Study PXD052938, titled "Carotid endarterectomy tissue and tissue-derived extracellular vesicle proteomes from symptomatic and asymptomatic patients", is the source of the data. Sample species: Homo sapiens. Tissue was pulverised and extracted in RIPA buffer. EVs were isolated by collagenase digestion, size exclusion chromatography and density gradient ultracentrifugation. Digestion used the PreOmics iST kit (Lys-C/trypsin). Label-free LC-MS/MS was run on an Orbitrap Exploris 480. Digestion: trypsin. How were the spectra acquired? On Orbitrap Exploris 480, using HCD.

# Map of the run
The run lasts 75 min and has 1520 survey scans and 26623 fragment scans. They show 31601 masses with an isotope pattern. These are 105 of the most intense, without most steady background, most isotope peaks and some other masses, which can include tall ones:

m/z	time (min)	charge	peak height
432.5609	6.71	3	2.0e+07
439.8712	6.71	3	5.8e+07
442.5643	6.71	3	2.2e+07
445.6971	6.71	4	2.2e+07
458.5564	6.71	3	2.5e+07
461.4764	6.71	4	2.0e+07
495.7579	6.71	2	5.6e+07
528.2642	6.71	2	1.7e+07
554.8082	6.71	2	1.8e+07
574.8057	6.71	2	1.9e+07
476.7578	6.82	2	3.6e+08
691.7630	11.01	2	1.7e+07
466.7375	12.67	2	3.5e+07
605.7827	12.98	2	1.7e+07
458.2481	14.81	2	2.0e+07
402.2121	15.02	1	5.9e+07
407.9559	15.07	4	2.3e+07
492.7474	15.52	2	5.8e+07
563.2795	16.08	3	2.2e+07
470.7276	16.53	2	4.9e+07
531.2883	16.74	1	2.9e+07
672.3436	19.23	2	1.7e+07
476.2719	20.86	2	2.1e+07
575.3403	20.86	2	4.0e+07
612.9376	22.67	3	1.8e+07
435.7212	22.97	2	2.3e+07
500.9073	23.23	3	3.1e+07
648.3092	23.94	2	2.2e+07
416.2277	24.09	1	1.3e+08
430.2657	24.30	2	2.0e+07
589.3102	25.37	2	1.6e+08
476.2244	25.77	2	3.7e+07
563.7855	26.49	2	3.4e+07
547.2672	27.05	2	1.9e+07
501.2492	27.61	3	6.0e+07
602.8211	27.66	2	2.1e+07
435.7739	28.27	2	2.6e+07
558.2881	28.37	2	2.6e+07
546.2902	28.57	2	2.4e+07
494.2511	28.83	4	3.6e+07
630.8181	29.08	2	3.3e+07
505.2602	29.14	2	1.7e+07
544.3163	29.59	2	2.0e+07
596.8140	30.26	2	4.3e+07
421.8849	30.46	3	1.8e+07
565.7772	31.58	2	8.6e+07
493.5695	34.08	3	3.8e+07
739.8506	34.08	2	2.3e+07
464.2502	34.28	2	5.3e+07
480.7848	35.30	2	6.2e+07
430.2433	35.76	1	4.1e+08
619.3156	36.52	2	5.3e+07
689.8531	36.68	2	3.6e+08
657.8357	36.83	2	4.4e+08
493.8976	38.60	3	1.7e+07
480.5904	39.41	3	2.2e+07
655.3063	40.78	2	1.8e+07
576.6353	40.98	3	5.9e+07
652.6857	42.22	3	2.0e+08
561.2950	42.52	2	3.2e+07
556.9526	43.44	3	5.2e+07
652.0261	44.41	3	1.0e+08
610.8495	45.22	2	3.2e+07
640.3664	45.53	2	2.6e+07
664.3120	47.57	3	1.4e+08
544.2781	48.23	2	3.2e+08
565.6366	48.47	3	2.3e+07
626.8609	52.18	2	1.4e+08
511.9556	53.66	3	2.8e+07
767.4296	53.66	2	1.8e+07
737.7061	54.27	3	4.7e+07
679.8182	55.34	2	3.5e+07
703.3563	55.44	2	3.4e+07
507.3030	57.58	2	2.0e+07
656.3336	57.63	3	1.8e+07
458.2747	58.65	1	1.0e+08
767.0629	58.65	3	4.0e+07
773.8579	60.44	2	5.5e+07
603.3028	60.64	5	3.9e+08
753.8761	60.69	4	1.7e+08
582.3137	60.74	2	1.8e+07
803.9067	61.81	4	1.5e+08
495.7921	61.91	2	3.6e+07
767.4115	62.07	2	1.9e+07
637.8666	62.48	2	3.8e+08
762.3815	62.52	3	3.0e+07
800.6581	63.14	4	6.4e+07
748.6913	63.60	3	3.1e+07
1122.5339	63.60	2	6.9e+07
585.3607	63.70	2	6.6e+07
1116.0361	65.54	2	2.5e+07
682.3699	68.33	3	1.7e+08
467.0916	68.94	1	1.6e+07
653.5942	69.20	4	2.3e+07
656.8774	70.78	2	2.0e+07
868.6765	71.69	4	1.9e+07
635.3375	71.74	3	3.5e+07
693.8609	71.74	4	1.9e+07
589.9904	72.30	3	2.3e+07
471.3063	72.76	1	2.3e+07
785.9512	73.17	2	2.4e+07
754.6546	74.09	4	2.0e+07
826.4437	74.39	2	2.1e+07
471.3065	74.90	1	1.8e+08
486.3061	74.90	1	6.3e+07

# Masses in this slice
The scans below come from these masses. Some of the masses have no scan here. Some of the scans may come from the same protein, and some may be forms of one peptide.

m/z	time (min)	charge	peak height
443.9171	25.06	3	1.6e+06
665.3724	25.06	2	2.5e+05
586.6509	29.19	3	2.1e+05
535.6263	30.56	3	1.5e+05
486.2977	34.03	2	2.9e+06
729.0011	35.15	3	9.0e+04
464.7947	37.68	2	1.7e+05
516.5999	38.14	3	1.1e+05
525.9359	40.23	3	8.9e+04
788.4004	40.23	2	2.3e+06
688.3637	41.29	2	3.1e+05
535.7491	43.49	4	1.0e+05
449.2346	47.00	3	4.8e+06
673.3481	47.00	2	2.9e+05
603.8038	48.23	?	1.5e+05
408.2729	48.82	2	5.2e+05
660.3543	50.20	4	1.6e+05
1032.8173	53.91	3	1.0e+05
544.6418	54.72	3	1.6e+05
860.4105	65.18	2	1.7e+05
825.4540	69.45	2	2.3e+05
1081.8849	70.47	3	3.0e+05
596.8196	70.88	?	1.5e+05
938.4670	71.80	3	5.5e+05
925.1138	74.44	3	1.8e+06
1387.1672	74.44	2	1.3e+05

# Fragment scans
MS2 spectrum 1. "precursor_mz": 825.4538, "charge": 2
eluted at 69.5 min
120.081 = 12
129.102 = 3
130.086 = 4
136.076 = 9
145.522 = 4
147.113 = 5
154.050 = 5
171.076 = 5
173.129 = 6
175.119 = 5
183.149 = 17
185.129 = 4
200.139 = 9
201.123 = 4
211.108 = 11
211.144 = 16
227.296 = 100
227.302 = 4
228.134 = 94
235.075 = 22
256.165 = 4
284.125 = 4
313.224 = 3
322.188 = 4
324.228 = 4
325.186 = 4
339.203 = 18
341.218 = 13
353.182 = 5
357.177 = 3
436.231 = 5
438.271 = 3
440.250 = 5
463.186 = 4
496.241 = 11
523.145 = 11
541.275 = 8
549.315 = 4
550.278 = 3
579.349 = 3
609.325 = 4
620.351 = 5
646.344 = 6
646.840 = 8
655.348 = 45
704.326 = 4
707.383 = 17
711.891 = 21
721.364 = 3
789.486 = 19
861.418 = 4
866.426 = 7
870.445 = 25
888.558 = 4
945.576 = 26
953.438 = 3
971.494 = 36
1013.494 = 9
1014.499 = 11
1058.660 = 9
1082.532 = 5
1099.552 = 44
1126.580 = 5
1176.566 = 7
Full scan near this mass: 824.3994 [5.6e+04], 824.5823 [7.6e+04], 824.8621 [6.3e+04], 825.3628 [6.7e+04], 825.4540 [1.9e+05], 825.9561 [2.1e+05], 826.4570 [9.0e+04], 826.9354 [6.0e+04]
Peak labels: y1 +R 175.119, y2 +F 322.188, y3 +N 436.231, y4 +L 549.315, y5 +A 620.351, y6 +S 707.383, y7 +Y 870.445, y8 +T 971.494, y9 +Q 1099.552, y9²⁺ 550.278, y11²⁺ +PI 655.348, y12²⁺ +L 711.891, b2 +IN 228.134, b3 +L 341.218, b4 +P 438.271, y9-NH3 1082.532, y9-H2O²⁺ 541.275, y11-H2O²⁺ 646.344, y11-NH3²⁺ 646.840, b2-NH3 211.108, a2 200.139, a3 313.224, internal-LP-CO 183.149, internal-AL 185.129, internal-LP 211.144, internal-LPI 324.228, internal-NLP 325.186, internal-PIQ 339.203, internal-PIQT 440.250, immonium F 120.081, immonium Y 136.076
Candidate peptides: {"INLPIQTYSALNFR": "confident, 99%"}
Protein: Desmin (DES, P17661)

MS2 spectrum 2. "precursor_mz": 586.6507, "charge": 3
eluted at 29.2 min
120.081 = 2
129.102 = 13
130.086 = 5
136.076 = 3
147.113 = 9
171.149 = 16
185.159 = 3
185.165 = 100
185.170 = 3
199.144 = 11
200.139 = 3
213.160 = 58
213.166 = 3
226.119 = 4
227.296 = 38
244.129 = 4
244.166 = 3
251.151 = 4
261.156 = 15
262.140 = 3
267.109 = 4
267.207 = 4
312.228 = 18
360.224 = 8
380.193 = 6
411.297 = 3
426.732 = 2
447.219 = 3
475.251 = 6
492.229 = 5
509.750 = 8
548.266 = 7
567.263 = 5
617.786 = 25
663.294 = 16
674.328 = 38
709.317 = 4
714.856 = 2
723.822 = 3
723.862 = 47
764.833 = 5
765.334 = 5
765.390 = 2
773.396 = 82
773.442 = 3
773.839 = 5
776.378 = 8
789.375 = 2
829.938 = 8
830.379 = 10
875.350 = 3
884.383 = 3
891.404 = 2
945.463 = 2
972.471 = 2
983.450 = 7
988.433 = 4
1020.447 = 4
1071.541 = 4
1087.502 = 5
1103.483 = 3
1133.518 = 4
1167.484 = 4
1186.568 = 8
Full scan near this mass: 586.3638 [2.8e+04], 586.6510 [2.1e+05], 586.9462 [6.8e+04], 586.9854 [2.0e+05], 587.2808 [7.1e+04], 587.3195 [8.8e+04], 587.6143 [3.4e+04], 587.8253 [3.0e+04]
Peak labels: y1 +K 147.113, y2 +N 261.156, y3 +V 360.224, y4 +D 475.251, y9²⁺ 509.750, y10 +D 1133.518, y10²⁺ 567.263, y11²⁺ +T 617.786, y12²⁺ +I 674.328, y13²⁺ +V 723.862, y14²⁺ +V 773.396, y15²⁺ +I 829.938, b2 +VI 213.160, b3 +V 312.228, b4 +V 411.297, y1-H2O 129.102, y1-NH3 130.086, y2-NH3 244.129, y13-H2O²⁺ 714.856, a2 185.165, internal-VV-CO 171.149, internal-VV 199.144
Candidate peptides: {"VIVVITDGRSQDDVNK": "confident, 99%"}
Protein: Collagen alpha-1(XIV) chain (COL14A1, Q05707)
Likely also present: VIEHIM(+15.99)EDLDTNADK/3 at m/z 586.95, with y2 262.140, y4 447.219, y5 548.266, y6 663.294, y7 776.378, y8 891.404, b8 983.450, y9 1020.447, y10 1167.484

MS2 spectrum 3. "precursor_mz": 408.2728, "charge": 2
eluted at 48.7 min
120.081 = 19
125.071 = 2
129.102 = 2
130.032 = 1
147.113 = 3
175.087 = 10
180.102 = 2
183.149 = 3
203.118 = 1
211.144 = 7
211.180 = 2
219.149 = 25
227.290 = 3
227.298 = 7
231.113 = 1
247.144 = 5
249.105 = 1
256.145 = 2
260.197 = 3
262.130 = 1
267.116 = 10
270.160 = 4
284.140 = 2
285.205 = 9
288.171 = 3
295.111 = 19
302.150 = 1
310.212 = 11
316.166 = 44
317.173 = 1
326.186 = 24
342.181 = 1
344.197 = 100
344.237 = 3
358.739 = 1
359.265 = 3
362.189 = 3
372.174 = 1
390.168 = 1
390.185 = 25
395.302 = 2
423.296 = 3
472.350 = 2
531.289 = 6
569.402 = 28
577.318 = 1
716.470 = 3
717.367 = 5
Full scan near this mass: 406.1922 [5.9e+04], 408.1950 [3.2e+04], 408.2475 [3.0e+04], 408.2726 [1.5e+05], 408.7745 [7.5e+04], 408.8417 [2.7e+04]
Peak labels: y1 +K 147.113, y2 +I 260.197, y3 +V 359.265, y4 +L 472.350, y5 +P 569.402, y5²⁺ 285.205, y6 +F 716.470, y6²⁺ 358.739, b2 +VF 247.144, b3 +P 344.197, y1-H2O 129.102, b3-H2O 326.186, a2 219.149, internal-PL-CO 183.149, internal-PL 211.144, internal-PLV 310.212, internal-PLVI 423.296, immonium F 120.081
Candidate peptides: {"VFPLVIK": "confident, 99%"}
Protein: Integrin alpha-8 (ITGA8, P53708)

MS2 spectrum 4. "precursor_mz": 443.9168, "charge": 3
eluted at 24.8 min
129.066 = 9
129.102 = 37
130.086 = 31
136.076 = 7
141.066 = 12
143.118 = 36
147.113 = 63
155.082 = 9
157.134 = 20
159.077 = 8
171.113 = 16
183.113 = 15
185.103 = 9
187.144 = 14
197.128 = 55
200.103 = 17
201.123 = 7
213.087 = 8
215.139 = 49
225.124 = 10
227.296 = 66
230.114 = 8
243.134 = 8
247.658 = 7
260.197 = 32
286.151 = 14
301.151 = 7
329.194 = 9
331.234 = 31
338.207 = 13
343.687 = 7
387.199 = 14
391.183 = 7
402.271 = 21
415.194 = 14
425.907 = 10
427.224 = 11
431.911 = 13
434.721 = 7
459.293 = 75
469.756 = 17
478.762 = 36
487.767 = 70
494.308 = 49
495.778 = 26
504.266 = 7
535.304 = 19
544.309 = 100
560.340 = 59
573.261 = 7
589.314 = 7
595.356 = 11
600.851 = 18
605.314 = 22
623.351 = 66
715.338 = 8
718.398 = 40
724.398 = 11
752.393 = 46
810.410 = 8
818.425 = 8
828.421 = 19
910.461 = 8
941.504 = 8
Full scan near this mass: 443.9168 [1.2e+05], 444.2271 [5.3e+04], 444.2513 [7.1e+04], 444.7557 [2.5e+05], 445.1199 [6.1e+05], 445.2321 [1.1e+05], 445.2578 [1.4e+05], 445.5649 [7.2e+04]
Peak labels: y1 +K 147.113, y2 +L 260.197, y3 +A 331.234, y4 +A 402.271, y5 +G 459.293, y6 +T 560.340, y8 +EE 818.425, y9²⁺ +R 487.767, y10²⁺ +L 544.309, y11²⁺ +L 600.851, b2 +EL 243.134, y1-H2O 129.102, y1-NH3 130.086, y9-H2O²⁺ 478.762, y10-H2O²⁺ 535.304, b2-H2O 225.124, b3-H2O 338.207, b4-H2O 494.308, b4-H2O²⁺ 247.658, b5-H2O 623.351, b6-H2O 752.393, b7-H2O²⁺ 427.224, b8-H2O 910.461, a2 215.139, internal-GA 129.066, internal-TG-H2O 141.066, internal-TG 159.077, internal-GAA 200.103, internal-TGA 230.114, internal-RE 286.151, internal-TGAA 301.151, internal-REE 415.194
Candidate peptides: {"ELLREETGAALK": "confident, 99%"}
Protein: Collagen alpha-1(XVIII) chain (COL18A1, P39060)

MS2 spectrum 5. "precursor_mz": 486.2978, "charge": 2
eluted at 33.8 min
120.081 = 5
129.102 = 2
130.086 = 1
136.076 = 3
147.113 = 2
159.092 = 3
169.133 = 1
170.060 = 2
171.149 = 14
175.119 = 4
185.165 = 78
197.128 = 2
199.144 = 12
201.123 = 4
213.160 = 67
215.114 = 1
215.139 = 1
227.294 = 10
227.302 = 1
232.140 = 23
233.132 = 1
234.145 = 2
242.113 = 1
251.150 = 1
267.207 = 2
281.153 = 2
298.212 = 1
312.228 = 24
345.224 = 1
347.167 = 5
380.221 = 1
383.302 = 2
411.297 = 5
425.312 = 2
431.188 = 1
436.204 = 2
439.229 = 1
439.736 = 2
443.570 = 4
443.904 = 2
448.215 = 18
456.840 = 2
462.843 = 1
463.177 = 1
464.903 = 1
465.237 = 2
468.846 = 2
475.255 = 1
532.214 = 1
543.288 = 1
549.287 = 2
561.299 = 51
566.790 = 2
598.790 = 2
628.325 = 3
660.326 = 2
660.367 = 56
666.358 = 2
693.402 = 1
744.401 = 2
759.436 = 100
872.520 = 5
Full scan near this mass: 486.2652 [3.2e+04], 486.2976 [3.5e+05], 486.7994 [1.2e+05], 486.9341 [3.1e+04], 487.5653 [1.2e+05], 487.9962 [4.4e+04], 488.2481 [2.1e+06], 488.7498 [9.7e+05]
Against scan 2, the neutral mass is about 786.35 Da lighter. The peaks in common include scan 2's b2, b3 and b4. Moved by the same mass, divided by the ion's charge: scan 2's y10 to 347.167 (y3 here), y12²⁺ to 281.153 (y5²⁺ here), y14²⁺ to 380.221 (y7²⁺ here).
Peak labels: y1 +R 175.119, y2 +G 232.140, y3 +D 347.167, y4 +T 448.215, y5 +I 561.299, y5²⁺ 281.153, y6 +V 660.367, y7 +V 759.436, y7²⁺ 380.221, y8 +I 872.520, b2 +VI 213.160, b3 +V 312.228, b4 +V 411.297, y2-NH3 215.114, y4-NH3 431.188, y5-H2O 543.288, a2 185.165, a4 383.302, internal-VV-CO 171.149, internal-IT-H2O 197.128, internal-VV 199.144, internal-IT 215.139, internal-IVVI 425.312
Candidate peptides: {"VIVVITDGR": "confident, 99%"}
Protein: Collagen alpha-1(XIV) chain (COL14A1, Q05707)
Likely also present: HISTLNIQLSDSK/3 at m/z 485.93, with y1 147.113, y2 234.145, b2 251.150, y4 436.204, b4 439.229, y5 549.287, b6 666.358

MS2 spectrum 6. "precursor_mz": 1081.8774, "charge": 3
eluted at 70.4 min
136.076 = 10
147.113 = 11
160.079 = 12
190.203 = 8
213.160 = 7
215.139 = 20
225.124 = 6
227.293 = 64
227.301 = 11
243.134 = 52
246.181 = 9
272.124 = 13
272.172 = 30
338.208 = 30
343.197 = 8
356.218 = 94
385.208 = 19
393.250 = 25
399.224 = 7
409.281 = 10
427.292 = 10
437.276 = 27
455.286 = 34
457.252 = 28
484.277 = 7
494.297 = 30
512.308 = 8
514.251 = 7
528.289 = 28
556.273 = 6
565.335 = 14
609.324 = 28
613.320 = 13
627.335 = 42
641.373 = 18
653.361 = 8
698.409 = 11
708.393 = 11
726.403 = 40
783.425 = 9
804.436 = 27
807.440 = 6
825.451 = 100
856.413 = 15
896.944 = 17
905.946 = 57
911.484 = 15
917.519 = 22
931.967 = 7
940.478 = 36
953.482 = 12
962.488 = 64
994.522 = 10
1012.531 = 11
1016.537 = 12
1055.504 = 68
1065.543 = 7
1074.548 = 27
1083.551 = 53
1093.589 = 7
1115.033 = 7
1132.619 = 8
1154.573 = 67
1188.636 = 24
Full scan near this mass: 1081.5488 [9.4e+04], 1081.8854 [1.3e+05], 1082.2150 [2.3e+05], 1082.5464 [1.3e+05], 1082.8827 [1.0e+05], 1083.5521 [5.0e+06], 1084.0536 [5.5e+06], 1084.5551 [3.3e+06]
Peak labels: y2 +PR 272.172, y4 +GQ 457.252, y5 +A 528.289, y6 +I 641.373, y7 +Y 804.436, y8 +L 917.519, y11 +GDV 1188.636, b6 653.361, b9 +SYL 1016.537, b17²⁺ 905.946, b17-H2O²⁺ 896.944, immonium Y 136.076
Candidate peptides: {"KNEPLASYLGYTVN(+0.98)SATASSGDVLYIAGQPR": "tentative, 55%", "KN(+0.98)EPLASYLGYTVNSATASSGDVLYIAGQPR": "doubtful, 10%"}
The site of the modification is ambiguous.
Protein: Integrin alpha-1 (ITGA1, P56199), if the peptide is right

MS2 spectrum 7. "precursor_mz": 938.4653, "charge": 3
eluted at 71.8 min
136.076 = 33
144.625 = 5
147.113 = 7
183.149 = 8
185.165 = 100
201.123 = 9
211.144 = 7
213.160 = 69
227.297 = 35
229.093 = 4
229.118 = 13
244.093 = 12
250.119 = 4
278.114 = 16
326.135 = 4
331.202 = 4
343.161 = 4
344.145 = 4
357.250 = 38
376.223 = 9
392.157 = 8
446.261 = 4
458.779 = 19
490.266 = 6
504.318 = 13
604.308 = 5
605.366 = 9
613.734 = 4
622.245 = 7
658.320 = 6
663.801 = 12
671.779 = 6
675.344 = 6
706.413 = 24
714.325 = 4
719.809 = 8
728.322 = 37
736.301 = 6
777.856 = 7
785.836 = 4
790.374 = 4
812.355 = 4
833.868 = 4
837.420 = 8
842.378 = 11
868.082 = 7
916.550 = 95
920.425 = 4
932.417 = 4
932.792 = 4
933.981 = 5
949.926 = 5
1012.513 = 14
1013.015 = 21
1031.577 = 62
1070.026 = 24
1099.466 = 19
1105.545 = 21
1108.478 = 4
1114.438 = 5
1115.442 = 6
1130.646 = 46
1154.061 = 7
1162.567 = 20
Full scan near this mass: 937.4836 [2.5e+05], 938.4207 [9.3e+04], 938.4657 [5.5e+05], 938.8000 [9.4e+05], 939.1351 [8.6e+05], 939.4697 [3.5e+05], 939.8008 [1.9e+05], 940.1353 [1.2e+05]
Peak labels: y1 +K 147.113, y3 +PL 357.250, y4 +F 504.318, y5 +T 605.366, y6 +T 706.413, y8 +PI 916.550, y8²⁺ 458.779, y9 +D 1031.577, y10 +V 1130.646, y18²⁺ 1012.513, y19²⁺ +D 1070.026, y20²⁺ +A 1105.545, y21²⁺ +N 1162.567, b2 +IV 213.160, b3 +Y 376.223, b4 +N 490.266, b5 +N 604.308, b6 +A 675.344, b7 +D 790.374, y21-NH3²⁺ 1154.061, b6-NH3 658.320, a2 185.165, parent-NH3³⁺ 932.792, internal-PI-CO 183.149, internal-VE-CO 201.123, internal-PI 211.144, internal-NN 229.093, internal-VE 229.118, internal-ADG 244.093, internal-YN-CO 250.119, internal-YN 278.114, internal-EVD-H2O 326.135, internal-EVD 344.145, internal-YNN 392.157, immonium Y 136.076, y18²⁺ M+1 1013.015
Candidate peptides: {"IVYNNADGTEINEVEVDPITTFPLK plus a sodium ion in place of a proton (+21.982 Da), site not determined": "fairly confident, 90%"}
Protein: Collagen alpha-1(XIV) chain (COL14A1, Q05707)

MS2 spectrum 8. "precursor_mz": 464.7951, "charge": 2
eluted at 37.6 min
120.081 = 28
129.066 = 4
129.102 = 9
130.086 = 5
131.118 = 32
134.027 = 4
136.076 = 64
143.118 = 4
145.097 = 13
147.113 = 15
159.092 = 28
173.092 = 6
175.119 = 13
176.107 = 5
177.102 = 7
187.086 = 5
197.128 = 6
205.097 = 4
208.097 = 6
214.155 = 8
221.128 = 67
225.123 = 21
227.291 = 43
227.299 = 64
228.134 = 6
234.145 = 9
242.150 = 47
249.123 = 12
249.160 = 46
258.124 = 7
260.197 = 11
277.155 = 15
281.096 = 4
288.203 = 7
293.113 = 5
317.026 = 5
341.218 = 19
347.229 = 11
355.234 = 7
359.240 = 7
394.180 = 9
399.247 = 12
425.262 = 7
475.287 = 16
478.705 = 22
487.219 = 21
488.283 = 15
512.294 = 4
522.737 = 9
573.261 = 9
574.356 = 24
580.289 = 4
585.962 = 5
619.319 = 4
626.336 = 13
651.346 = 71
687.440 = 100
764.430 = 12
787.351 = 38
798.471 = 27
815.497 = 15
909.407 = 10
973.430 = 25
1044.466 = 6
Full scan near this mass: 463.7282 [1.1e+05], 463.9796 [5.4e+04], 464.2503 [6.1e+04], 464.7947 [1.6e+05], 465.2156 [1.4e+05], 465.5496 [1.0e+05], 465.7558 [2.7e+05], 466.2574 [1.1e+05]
Peak labels: y1 +K 147.113, y2 +S 234.145, y3 +L 347.229, y4 +Q 475.287, y5 +V 574.356, y6 +L 687.440, y7 +Q 815.497, b2 +LQ 242.150, b3 +L 355.234, y1-H2O 129.102, y1-NH3 130.086, y7-NH3 798.471, y7-H2O²⁺ 399.247, b2-NH3 225.123, a2 214.155, internal-QLV 341.218
Candidate peptides: {"LQLVQLSK": "confident, 99%"}
Protein: Protein O-glucosyltransferase 3 (POGLUT3, Q7Z4H8)
Likely also present: YLYEIAR/2 at m/z 464.25, with y1 175.119, b2 277.155, y3 359.240, y4 488.283, y5 651.346, y6 764.430

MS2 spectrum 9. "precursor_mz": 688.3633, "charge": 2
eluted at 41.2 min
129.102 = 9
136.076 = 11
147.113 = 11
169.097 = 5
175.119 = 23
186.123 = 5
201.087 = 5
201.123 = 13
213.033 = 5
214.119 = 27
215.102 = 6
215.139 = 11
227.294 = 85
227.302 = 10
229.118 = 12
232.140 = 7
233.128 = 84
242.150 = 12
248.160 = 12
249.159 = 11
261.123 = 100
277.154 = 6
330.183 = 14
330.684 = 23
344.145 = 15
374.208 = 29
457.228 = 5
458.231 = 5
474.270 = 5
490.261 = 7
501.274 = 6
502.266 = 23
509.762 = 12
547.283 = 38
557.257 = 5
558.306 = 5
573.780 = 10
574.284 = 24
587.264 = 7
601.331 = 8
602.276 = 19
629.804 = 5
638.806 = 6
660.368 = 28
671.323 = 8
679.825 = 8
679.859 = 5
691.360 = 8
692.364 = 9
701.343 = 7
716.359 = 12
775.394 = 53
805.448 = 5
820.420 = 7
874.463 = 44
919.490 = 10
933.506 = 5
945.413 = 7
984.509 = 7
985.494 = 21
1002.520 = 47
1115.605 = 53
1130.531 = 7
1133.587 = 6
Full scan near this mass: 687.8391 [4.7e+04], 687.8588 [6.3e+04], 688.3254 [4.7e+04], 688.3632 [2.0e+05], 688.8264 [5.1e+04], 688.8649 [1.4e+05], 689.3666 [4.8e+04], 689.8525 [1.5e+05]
Peak labels: y1 +K 147.113, y2 +T 248.160, y5 +GGQ 490.261, y6 +G 547.283, y7 +I 660.368, y7²⁺ 330.684, y8 +D 775.394, y9 +V 874.463, y10 +Q 1002.520, y11 +I 1115.605, y11²⁺ 558.306, b2 +PY 261.123, b3 +I 374.208, b4 +Q 502.266, b5 +V 601.331, b6 +D 716.359, y1-H2O 129.102, y10-H2O 984.509, y10-NH3 985.494, a2 233.128, a4 474.270, internal-DI-CO 201.123, internal-VD 215.102, internal-DI 229.118, internal-IQ 242.150, internal-YI-CO 249.159, internal-YI 277.154, immonium Y 136.076
Candidate peptides: {"PYIQVDIGGGQTK": "confident, 99%"}
Protein: Endoplasmic reticulum chaperone BiP (HSPA5, P11021)

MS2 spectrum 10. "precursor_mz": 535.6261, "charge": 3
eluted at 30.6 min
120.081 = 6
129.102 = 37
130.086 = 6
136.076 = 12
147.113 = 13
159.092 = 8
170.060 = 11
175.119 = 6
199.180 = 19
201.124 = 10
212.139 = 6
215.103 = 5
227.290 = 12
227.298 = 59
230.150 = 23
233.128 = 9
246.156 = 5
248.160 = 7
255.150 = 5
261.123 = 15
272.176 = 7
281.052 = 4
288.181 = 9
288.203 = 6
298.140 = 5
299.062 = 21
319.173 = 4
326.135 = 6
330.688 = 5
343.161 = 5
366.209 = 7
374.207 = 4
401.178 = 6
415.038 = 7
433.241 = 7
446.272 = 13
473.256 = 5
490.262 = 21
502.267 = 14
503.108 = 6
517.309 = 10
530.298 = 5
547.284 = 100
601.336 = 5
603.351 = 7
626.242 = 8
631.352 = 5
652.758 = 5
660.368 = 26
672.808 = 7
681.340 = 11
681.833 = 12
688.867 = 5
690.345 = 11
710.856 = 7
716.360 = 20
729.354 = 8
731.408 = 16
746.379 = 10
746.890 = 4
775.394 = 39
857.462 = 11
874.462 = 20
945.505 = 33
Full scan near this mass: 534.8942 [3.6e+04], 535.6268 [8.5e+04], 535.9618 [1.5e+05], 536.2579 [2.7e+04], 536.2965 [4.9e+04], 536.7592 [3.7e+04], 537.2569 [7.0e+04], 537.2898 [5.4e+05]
Relative to scan 9, the neutral mass is about 229.14 Da heavier. Shared peaks include scan 9's y1, y2, y6, y7, y7²⁺, y8 and y9. Moved by the same mass: scan 9's b2 to 490.262 (b4 here), b3 to 603.351 (b5 here), b4 to 731.408 (b6 here), b6 to 945.505 (b8 here).
Peak labels: y1 +K 147.113, y2 +T 248.160, y4 +GQ 433.241, y6 +GG 547.284, y7 +I 660.368, y7²⁺ 330.688, y8 +D 775.394, y9 +V 874.462, b2 +TK 230.150, b4 +PY 490.262, b5 +I 603.351, b6 +Q 731.408, b6²⁺ 366.209, b8 +VD 945.505, b8²⁺ 473.256, y1-H2O 129.102, y1-NH3 130.086, b2-H2O 212.139, internal-VD 215.103, internal-PY-CO 233.128, internal-PY 261.123, internal-QVD 343.161, internal-PYI 374.207, internal-PYIQ 502.267, internal-PYIQV 601.336, internal-PYIQVD 716.360, immonium Y 136.076
Candidate peptides: {"TKPYIQVDIGGGQTK": "confident, 99%"}
Protein: Endoplasmic reticulum chaperone BiP (HSPA5, P11021)

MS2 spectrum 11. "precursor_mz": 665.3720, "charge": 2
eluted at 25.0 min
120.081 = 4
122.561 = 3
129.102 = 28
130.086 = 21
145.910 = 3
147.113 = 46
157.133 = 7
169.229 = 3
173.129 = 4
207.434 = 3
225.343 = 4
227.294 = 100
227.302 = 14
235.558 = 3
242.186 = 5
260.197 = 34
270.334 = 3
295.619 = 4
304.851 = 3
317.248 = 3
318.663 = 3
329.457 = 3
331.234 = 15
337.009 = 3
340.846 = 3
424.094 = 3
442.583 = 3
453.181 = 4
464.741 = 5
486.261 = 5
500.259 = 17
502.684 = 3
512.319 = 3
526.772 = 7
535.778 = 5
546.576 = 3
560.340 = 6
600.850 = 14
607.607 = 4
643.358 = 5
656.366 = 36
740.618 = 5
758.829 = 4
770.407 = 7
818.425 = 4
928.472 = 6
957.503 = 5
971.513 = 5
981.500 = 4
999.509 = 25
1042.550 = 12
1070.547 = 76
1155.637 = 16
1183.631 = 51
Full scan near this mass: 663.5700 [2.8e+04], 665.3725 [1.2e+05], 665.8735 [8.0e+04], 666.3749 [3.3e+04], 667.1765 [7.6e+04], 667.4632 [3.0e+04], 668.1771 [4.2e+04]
Same neutral mass as scan 4, at another charge and at about the same time. Shared peaks include that scan's y1, y2, y3, y6, y8 and y11²⁺.
Peak labels: y1 +K 147.113, y2 +L 260.197, y3 +A 331.234, y6 +TGA 560.340, y8 +EE 818.425, y11²⁺ +LLR 600.850, b4 512.319, b6 +EE 770.407, b8 +TG 928.472, b8²⁺ 464.741, b9 +A 999.509, b9²⁺ 500.259, b10 +A 1070.547, b10²⁺ 535.778, b11 +L 1183.631, y1-H2O 129.102, y1-NH3 130.086, y2-H2O 242.186, y9-NH3 957.503, b9-H2O 981.500, b10-H2O²⁺ 526.772, a9 971.513, a10 1042.550, a11 1155.637, parent-H2O²⁺ 656.366
Candidate peptides: {"ELLREETGAALK": "confident, 99%"}
Protein: Collagen alpha-1(XVIII) chain (COL18A1, P39060)

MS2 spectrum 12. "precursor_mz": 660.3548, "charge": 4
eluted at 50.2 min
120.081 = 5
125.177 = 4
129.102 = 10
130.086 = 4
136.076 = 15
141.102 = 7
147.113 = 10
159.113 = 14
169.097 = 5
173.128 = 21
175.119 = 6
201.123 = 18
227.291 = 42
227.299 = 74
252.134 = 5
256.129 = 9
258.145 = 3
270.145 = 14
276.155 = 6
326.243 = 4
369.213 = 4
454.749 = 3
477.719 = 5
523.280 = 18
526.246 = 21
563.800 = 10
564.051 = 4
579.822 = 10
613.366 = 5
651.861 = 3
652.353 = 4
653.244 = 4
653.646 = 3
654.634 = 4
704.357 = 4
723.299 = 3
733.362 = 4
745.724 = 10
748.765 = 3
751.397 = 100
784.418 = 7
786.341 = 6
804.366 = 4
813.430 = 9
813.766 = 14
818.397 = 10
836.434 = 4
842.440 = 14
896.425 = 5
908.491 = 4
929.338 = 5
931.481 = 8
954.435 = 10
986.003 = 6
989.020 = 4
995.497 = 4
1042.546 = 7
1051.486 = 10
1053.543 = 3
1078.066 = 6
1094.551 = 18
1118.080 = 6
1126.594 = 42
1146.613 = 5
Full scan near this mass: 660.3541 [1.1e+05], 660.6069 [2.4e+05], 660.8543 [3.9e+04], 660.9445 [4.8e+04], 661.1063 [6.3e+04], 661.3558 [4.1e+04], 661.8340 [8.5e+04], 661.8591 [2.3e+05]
Peak labels: y1 +K 147.113, y2 +E 276.155, y6 704.357, y7 +N 818.397, y8 +L 931.481, y9 +Y 1094.551, y16²⁺ 986.003, y17²⁺ +I 1042.546, y18²⁺ +A 1078.066, y19²⁺ +P 1126.594, y19³⁺ 751.397, y20³⁺ +V 784.418, y21³⁺ +S 813.430, y22³⁺ +S 842.440, b2 +IS 201.123, y1-H2O 129.102, y1-NH3 130.086, y2-H2O 258.145, y19-NH3²⁺ 1118.080, b3-H2O 270.145, b4-H2O 369.213, a2 173.128, internal-PA-CO 141.102, internal-PA 169.097, immonium Y 136.076, y21³⁺ M+1 813.766
Candidate peptides: {"ISSVPAINNRLEHLYLNNNSIEK": "confident, 99%"}
Protein: Prolargin (PRELP, P51888)
Likely also present: M(+15.99)LYDM(+15.99)ENPPADEYFGR/3 at m/z 660.61, with y1 175.119, y6 786.341, b7 929.338, y8 954.435, y9 1051.486

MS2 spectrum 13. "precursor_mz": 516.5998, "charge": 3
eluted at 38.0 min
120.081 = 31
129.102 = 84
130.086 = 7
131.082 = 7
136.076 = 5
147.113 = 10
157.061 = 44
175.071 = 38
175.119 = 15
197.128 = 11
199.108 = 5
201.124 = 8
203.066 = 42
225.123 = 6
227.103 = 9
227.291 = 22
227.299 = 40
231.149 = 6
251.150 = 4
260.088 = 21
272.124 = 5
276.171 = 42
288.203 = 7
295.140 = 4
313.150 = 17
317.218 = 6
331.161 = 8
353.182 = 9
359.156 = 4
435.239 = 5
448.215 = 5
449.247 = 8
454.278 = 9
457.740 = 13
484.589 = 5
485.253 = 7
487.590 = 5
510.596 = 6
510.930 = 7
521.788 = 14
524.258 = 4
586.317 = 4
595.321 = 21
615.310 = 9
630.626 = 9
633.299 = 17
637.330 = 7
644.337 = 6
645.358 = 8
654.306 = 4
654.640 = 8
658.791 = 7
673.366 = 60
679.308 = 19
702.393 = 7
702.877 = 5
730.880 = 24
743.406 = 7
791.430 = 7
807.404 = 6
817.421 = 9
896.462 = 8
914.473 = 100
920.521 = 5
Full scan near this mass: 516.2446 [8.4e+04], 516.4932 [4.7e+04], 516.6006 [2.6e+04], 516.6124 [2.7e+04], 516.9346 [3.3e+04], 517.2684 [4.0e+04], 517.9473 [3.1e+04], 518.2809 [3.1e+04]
Peak labels: y1 +K 147.113, y3 +GL 317.218, y4 +H 454.278, y6 +TF 702.393, y7 +D 817.421, y8 +P 914.473, y8²⁺ 457.740, y9²⁺ +K 521.788, y10²⁺ +F 595.321, y12²⁺ +GV 673.366, y12³⁺ 449.247, y13²⁺ +D 730.880, y13³⁺ 487.590, b2 +SD 203.066, b3 +G 260.088, b4 +V 359.156, y1-H2O 129.102, y1-NH3 130.086, y8-H2O 896.462, y10-H2O²⁺ 586.317, a2 175.071, a4 331.161, parent-H2O³⁺ 510.596, internal-DGV 272.124, internal-FK 276.171, immonium F 120.081, parent-H2O³⁺ M+1 510.930
Candidate peptides: {"SDGVFKPDTFHGLK": "confident, 99%"}
Protein: Prolargin (PRELP, P51888)

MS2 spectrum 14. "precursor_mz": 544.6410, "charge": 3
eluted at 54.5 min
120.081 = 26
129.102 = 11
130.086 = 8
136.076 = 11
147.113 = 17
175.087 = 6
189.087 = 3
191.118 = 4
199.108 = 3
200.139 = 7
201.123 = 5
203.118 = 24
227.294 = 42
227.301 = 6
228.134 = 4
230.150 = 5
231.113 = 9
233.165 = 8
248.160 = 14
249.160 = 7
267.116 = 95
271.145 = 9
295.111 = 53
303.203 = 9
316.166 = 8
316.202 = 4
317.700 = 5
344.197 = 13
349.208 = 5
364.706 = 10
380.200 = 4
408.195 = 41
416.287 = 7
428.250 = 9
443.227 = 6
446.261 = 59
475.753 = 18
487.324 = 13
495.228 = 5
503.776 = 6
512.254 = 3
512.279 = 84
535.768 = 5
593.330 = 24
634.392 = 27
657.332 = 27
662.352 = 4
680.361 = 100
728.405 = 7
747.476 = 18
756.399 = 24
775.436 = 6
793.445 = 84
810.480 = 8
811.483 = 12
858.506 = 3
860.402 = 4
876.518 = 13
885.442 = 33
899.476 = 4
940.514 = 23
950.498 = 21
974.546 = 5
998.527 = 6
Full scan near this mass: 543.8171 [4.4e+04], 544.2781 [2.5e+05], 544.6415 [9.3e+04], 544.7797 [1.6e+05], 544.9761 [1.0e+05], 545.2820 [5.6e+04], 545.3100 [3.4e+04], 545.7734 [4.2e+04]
Peak labels: y1 +K 147.113, y3 +GV 303.203, y4 +I 416.287, y5 +A 487.324, y6 +F 634.392, y6²⁺ 317.700, y7 +L 747.476, y8 +E 876.518, b2 +NL 228.134, b6 657.332, b7 +V 756.399, b8 +E 885.442, b8²⁺ 443.227, b9 +L 998.527, y1-H2O 129.102, y1-NH3 130.086, y8-H2O 858.506, a2 200.139, a7 728.405, immonium F 120.081
Candidate peptides: {"NLRESGVELFAIGVK": "confident, 99%"}
Protein: Collagen alpha-1(XIV) chain (COL14A1, Q05707)
Likely also present: M(+15.99)FLSFPTTK/2 at m/z 544.28, with y2 248.160, b2 295.111, y3 349.208, b3 408.195, y4 446.261, b4 495.228, y5 593.330, y6 680.361, y7 793.445, y8 940.514

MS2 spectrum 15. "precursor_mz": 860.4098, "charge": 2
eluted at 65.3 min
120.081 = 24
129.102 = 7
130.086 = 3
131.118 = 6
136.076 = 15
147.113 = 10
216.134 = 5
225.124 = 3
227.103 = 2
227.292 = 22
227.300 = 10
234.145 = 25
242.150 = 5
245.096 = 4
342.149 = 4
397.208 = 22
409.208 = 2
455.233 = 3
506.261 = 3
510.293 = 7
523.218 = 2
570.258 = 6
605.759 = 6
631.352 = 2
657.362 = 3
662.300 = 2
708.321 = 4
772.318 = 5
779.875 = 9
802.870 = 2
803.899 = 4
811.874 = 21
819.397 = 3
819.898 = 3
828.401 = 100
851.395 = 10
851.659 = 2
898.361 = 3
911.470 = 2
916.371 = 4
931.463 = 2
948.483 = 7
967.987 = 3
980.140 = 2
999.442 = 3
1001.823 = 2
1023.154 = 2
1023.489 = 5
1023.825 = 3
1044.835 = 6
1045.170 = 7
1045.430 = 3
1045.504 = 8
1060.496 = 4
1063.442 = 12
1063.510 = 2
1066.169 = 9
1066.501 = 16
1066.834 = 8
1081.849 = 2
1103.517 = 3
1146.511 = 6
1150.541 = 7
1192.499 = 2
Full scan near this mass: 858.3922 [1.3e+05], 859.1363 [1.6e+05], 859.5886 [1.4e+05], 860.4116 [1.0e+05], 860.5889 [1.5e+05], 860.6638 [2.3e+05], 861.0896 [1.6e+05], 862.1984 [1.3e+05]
Peak labels: y1 +K 147.113, y2 +S 234.145, y3 +Y 397.208, y4 +L 510.293, y5 +F 657.362, y8 +GSF 948.483, y9 +D 1063.510, y10 +S 1150.541, y14²⁺ 811.874, b3 +PPM(+15.99) 342.149, b4 +L 455.233, b5 +D 570.258, b7 +SD 772.318, b9 +GS 916.371, b10 +F 1063.442, y1-H2O 129.102, y1-NH3 130.086, y2-H2O 216.134, y8-NH3 931.463, y9-H2O 1045.504, y14-CH4SO²⁺ 779.875, y14-H2O²⁺ 802.870, b5-CH4SO 506.261, b7-CH4SO 708.321, b9-H2O 898.361, b10-CH4SO 999.442, b10-H2O 1045.430, b11-CH4SO 1146.511, b11-H2O 1192.499, parent-CH4SO²⁺ 828.401, parent-H2O²⁺ 851.395, internal-PM(+15.99) 245.096, immonium F 120.081, immonium Y 136.076
Candidate peptides: {"PPM(+15.99)LDSDGSFFLYSK": "leaning, 80%", "PP(+15.99)MLDSDGSFFLYSK": "doubtful, 5%"}
The site of the modification is ambiguous.
Protein: Immunoglobulin heavy constant gamma 2 (IGHG2, P01859) (or a close relative)

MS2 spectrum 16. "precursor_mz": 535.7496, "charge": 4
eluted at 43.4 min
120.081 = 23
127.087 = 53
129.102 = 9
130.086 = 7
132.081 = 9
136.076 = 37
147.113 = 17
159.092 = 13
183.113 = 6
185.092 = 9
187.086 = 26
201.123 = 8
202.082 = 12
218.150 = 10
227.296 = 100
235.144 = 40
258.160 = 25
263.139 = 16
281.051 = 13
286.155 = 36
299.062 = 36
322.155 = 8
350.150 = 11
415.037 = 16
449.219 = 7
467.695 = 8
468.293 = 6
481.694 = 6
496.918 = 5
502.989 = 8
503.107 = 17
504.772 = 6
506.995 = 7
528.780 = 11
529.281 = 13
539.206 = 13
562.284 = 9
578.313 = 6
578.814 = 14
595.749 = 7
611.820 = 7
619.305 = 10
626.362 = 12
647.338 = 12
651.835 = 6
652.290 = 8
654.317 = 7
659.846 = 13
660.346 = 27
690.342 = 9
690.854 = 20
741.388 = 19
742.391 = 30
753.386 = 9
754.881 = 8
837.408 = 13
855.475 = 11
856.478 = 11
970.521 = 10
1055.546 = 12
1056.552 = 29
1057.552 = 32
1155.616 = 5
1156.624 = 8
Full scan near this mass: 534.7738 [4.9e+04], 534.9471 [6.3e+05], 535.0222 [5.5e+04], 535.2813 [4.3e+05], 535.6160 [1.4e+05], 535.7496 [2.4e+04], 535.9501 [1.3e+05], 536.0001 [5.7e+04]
Peak labels: y1 +K 147.113, y5 619.305, y6 +A 690.342, y7 +F 837.408, y17⁴⁺ 506.995, b9²⁺ 539.206, b10²⁺ +L 595.749, b11²⁺ +L 652.290, y1-H2O 129.102, y1-NH3 130.086, a2 185.092, immonium F 120.081
Candidate peptides: {"DPDDHTVC(+57.02)HLLFANQTEK": "fairly confident, 90%"}
Protein: NADH-cytochrome b5 reductase 3 (CYB5R3, P00387)
Likely also present: VWYVSNIDGTHIAK/3 at m/z 534.95, with y2 218.150, b2 286.155, b3 449.219, y4 468.293, y6 626.362, y7 741.388, y10 1055.546

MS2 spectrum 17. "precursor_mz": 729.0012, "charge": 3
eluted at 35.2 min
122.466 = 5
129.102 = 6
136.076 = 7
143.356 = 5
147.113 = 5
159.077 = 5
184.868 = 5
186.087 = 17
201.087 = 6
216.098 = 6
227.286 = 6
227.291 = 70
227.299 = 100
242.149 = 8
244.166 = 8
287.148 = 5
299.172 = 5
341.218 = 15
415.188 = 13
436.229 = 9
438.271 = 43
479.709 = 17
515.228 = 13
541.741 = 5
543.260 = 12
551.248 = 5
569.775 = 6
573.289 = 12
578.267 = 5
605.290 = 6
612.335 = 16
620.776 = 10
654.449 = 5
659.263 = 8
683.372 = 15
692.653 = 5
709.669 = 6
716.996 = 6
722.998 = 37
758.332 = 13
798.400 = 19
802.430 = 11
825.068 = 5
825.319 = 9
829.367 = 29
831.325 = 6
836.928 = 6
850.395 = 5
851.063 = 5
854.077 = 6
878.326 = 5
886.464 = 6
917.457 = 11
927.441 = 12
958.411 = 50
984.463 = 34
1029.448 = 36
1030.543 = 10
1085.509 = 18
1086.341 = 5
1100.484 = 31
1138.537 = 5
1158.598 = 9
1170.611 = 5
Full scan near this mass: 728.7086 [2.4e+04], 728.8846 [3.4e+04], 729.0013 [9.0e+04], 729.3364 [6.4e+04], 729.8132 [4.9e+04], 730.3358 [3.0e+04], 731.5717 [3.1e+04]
Peak labels: y1 +K 147.113, y2 +P 244.166, y3 +P 341.218, y4 +P 438.271, y6 +SS 612.335, y7 +A 683.372, y8 +D 798.400, y9 +E 927.441, y10 +G 984.463, y11 +T 1085.509, y11²⁺ 543.260, b5 659.263, b6 +V 758.332, b7 +A 829.367, b7²⁺ 415.188, b8 +E 958.411, b8²⁺ 479.709, b9 +A 1029.448, b9²⁺ 515.228, b10 +A 1100.484, y1-H2O 129.102, y12-H2O 1138.537, y12-H2O²⁺ 569.775, y13-H2O²⁺ 605.290, b10-H2O²⁺ 541.741, b12-H2O²⁺ 620.776, parent-H2O³⁺ 722.998, internal-TG 159.077, internal-AE 201.087
Candidate peptides: {"(+42.01)-SDEREVAEAATGEDASSPPPK": "confident, 99%"}
Protein: Synaptic vesicle membrane protein VAT-1 homolog (VAT1, Q99536)

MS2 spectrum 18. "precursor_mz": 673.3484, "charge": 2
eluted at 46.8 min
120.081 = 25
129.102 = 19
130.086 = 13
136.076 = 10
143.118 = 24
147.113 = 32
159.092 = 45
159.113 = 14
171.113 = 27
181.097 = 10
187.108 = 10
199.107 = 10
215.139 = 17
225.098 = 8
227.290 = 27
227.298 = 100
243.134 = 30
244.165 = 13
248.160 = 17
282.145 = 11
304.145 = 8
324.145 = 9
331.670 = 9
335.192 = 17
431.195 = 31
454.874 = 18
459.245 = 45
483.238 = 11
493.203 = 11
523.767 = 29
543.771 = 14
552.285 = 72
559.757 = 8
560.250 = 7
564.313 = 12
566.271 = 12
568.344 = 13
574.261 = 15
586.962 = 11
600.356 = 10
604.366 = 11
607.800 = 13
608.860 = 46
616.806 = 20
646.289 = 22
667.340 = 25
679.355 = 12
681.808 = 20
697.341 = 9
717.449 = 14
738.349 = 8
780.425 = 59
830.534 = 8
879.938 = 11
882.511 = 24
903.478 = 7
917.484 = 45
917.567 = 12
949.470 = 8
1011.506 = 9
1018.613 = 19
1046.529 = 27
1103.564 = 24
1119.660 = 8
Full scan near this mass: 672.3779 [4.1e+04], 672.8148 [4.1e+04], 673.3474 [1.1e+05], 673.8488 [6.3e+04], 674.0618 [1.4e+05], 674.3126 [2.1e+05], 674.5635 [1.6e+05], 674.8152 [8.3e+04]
Peak labels: y1 +K 147.113, y2 +T 248.160, y3 +S 335.192, y6 +NAF 667.340, y7 +L 780.425, y8 +H 917.484, y8²⁺ 459.245, y9 +W 1103.564, y9²⁺ 552.285, y10²⁺ +E 616.806, b2 +IE 243.134, b4 +WH 566.271, b5 +L 679.355, b8 +NAF 1011.506, y1-H2O 129.102, y1-NH3 130.086, y9-NH3²⁺ 543.771, y10-H2O²⁺ 607.800, a2 215.139, internal-WH 324.145, immonium F 120.081, immonium W 159.092
Candidate peptides: {"IEWHLNAFSTK": "confident, 99%"}
Protein: Collagen alpha-1(XIV) chain (COL14A1, Q05707)
Likely also present: GAPTTSLISVAVTK/2 at m/z 672.89, with y6 604.366, y7 717.449, y8 830.534, y9 917.567, y10 1018.613, y11 1119.660

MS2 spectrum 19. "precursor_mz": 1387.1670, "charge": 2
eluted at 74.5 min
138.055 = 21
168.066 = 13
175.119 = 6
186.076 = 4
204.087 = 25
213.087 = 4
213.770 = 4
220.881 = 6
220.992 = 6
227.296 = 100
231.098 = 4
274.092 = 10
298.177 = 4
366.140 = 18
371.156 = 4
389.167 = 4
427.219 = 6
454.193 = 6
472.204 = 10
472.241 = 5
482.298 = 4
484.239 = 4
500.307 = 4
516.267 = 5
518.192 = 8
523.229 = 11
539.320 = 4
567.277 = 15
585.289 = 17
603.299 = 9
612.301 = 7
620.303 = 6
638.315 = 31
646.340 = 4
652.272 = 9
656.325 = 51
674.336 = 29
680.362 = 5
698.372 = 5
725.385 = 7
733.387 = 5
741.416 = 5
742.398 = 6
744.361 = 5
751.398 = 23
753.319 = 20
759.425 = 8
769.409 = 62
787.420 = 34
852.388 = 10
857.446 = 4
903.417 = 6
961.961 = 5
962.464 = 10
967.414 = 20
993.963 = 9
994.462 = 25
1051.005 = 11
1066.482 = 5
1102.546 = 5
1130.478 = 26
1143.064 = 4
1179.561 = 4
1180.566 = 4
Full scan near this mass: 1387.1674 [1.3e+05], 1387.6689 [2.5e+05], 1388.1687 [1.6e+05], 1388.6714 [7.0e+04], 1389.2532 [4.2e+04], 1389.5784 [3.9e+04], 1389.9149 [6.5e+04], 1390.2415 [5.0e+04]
Peak labels: y1 +R 175.119, y4 +NSM(+15.99) 523.229, y5 +E 652.272, y6 +T 753.319, y7 +V 852.388, y8 +D 967.414, y9 +Y 1130.478, y17²⁺ 993.963, b4 389.167, b6 +TL 603.299, b7 +A 674.336, b8 +L 787.420, b11 +PM(+15.99)A 1102.546, y8-CH4SO 903.417, y9-CH4SO 1066.482, y10-CH4SO 1179.561, y17-CH4SO²⁺ 961.961, b4-H2O 371.156, b5-H2O 472.204, b6-H2O 585.289, b7-H2O 656.325, b8-H2O 769.409, a7 646.340, a8 759.425, internal-TE-H2O 213.087, internal-TE 231.098, internal-PM(+15.99)ASD 518.192, y17-CH4SO²⁺ M+1 962.464, y10-CH4SO M+1 1180.566
Candidate peptides: {"GTETTLALPM(+15.99)ASDLLLYDVTENSM(+15.99)R": "confident, 99%"}
Protein: Collagen alpha-1(XIV) chain (COL14A1, Q05707)

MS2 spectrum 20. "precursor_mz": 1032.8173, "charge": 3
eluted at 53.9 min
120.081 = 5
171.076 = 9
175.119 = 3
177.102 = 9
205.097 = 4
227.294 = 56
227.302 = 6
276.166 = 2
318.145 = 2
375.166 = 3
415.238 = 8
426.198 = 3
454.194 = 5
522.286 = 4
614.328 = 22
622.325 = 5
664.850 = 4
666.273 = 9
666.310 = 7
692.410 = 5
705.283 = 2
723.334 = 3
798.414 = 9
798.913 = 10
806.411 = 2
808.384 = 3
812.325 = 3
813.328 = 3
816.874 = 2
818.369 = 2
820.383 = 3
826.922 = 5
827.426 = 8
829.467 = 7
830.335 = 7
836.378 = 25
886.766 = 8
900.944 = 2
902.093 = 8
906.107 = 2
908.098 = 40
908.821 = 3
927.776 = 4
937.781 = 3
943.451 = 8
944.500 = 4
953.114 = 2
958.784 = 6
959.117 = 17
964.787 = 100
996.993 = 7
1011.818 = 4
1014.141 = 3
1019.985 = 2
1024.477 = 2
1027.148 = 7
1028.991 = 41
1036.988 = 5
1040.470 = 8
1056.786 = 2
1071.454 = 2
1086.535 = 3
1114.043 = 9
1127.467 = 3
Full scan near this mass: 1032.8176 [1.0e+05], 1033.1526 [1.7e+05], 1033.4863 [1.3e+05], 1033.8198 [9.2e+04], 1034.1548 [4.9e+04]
Peak labels: y1 +R 175.119, y2 +T 276.166, y6 692.410, y7 +H 829.467, y7²⁺ 415.238, y8 +D 944.500, y9²⁺ +V 522.286, y11²⁺ +PS 614.328, y12²⁺ +T 664.850, y15²⁺ +PP(+15.99)G 798.414, y16²⁺ +G 826.922, y20²⁺ 1028.991, y22²⁺ +GL 1114.043, y29³⁺ 964.787, b2 +GF 205.097, b3 +P(+15.99) 318.145, b4 +G 375.166, b11 1040.470, y20-CH4SO²⁺ 996.993, y20-H2O²⁺ 1019.985, a2 177.102, parent-NH3³⁺ 1027.148, internal-P(+15.99)GP(+15.99)P(+15.99)G 454.194, immonium F 120.081, y15²⁺ M+1 798.913, y16²⁺ M+1 827.426
Candidate peptides: {"GFP(+15.99)GP(+15.99)P(+15.99)GPDGLP(+15.99)GSM(+15.99)GPP(+15.99)GTPSVDHGFLVTR": "leaning, 65%"}
Protein: Collagen alpha-1(IV) chain (COL4A1, P02462), if the peptide is right

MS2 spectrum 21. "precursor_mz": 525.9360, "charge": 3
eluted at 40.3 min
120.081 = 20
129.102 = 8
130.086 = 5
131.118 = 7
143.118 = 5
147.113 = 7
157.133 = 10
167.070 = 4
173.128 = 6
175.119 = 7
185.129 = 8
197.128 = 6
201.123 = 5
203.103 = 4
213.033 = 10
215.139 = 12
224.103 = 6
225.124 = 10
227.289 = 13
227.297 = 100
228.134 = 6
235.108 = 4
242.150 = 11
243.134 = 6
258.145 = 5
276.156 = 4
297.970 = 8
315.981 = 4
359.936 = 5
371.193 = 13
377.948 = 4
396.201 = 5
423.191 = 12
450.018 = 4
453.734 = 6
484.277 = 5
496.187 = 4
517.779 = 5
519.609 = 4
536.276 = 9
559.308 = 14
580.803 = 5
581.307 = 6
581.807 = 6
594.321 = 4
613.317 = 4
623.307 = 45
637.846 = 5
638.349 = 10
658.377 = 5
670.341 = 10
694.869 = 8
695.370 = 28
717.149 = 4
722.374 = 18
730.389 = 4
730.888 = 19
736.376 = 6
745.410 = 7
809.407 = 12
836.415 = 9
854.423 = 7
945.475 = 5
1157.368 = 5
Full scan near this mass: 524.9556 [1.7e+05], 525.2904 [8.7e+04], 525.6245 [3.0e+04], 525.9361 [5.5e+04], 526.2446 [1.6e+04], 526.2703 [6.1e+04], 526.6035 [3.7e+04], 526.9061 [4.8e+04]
Peak labels: y1 +K 147.113, y2 +E 276.156, y3 +M(+15.99) 423.191, y4 +I 536.276, y5 +S 623.307, y6 +V 722.374, y7 +S 809.407, y8²⁺ +P 453.734, b2 +LQ 242.150, b3 +E 371.193, b4 +I 484.277, b5 +E 613.317, b6 +G 670.341, b8 +PS 854.423, y1-H2O 129.102, y1-NH3 130.086, y2-H2O 258.145, y5-CH4SO 559.308, y6-CH4SO 658.377, y7-CH4SO 745.410, y7-H2O²⁺ 396.201, y9-H2O 945.475, b2-NH3 225.124, b8-H2O 836.415
Candidate peptides: {"LQEIEGPSVSIM(+15.99)EK": "confident, 99%"}
Protein: Collagen alpha-1(XIV) chain (COL14A1, Q05707)

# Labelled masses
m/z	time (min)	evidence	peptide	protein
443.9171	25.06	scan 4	ELLREETGAALK	COL18A1
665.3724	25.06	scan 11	ELLREETGAALK	COL18A1
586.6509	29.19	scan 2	VIVVITDGRSQDDVNK	COL14A1
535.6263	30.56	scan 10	TKPYIQVDIGGGQTK	HSPA5
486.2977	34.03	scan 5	VIVVITDGR	COL14A1
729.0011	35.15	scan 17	(+42.01)-SDEREVAEAATGEDASSPPPK	VAT1
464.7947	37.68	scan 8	LQLVQLSK	POGLUT3
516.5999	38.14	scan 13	SDGVFKPDTFHGLK	PRELP
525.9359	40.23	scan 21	LQEIEGPSVSIM(+15.99)EK	COL14A1
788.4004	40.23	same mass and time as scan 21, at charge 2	LQEIEGPSVSIM(+15.99)EK	COL14A1
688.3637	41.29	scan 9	PYIQVDIGGGQTK	HSPA5
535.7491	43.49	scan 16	DPDDHTVC(+57.02)HLLFANQTEK	CYB5R3
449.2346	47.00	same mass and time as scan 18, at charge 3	IEWHLNAFSTK	COL14A1
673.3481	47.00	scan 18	IEWHLNAFSTK	COL14A1
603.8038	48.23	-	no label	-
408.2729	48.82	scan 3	VFPLVIK	ITGA8
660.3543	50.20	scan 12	ISSVPAINNRLEHLYLNNNSIEK	PRELP
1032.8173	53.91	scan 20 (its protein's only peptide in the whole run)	GFP(+15.99)GP(+15.99)P(+15.99)GPDGLP(+15.99)GSM(+15.99)GPP(+15.99)GTPSVDHGFLVTR (uncertain)	COL4A1, if the peptide is right (rests on one peptide)
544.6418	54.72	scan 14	NLRESGVELFAIGVK	COL14A1
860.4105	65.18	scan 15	PPM(+15.99)LDSDGSFFLYSK (site uncertain)	IGHG2 (or a close relative)
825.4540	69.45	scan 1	INLPIQTYSALNFR	DES
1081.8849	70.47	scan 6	KNEPLASYLGYTVN(+0.98)SATASSGDVLYIAGQPR (uncertain)	ITGA1, if the peptide is right
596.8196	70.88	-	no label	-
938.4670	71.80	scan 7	IVYNNADGTEINEVEVDPITTFPLK and a sodium ion in place of a proton (+21.982 Da), position not fixed by the fragments	COL14A1
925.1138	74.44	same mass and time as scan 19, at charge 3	GTETTLALPM(+15.99)ASDLLLYDVTENSM(+15.99)R	COL14A1
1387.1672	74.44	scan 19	GTETTLALPM(+15.99)ASDLLLYDVTENSM(+15.99)R	COL14A1

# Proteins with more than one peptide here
- Scans 2, 5, 7, 14, 18, 19 and 21: 7 peptides of Collagen alpha-1(XIV) chain (COL14A1, Q05707). These scans cover residues 208-218, 281-295, 436-460, 567-591, 991-1004 and 1137-1152 of its 1796 residues.
- Scans 9 and 10: 2 peptides of Endoplasmic reticulum chaperone BiP (HSPA5, P11021). These scans cover residues 124-138 of its 654 residues.
- Scans 12 and 13: 2 peptides of Prolargin (PRELP, P51888). These scans cover residues 208-221 and 303-325 of its 382 residues.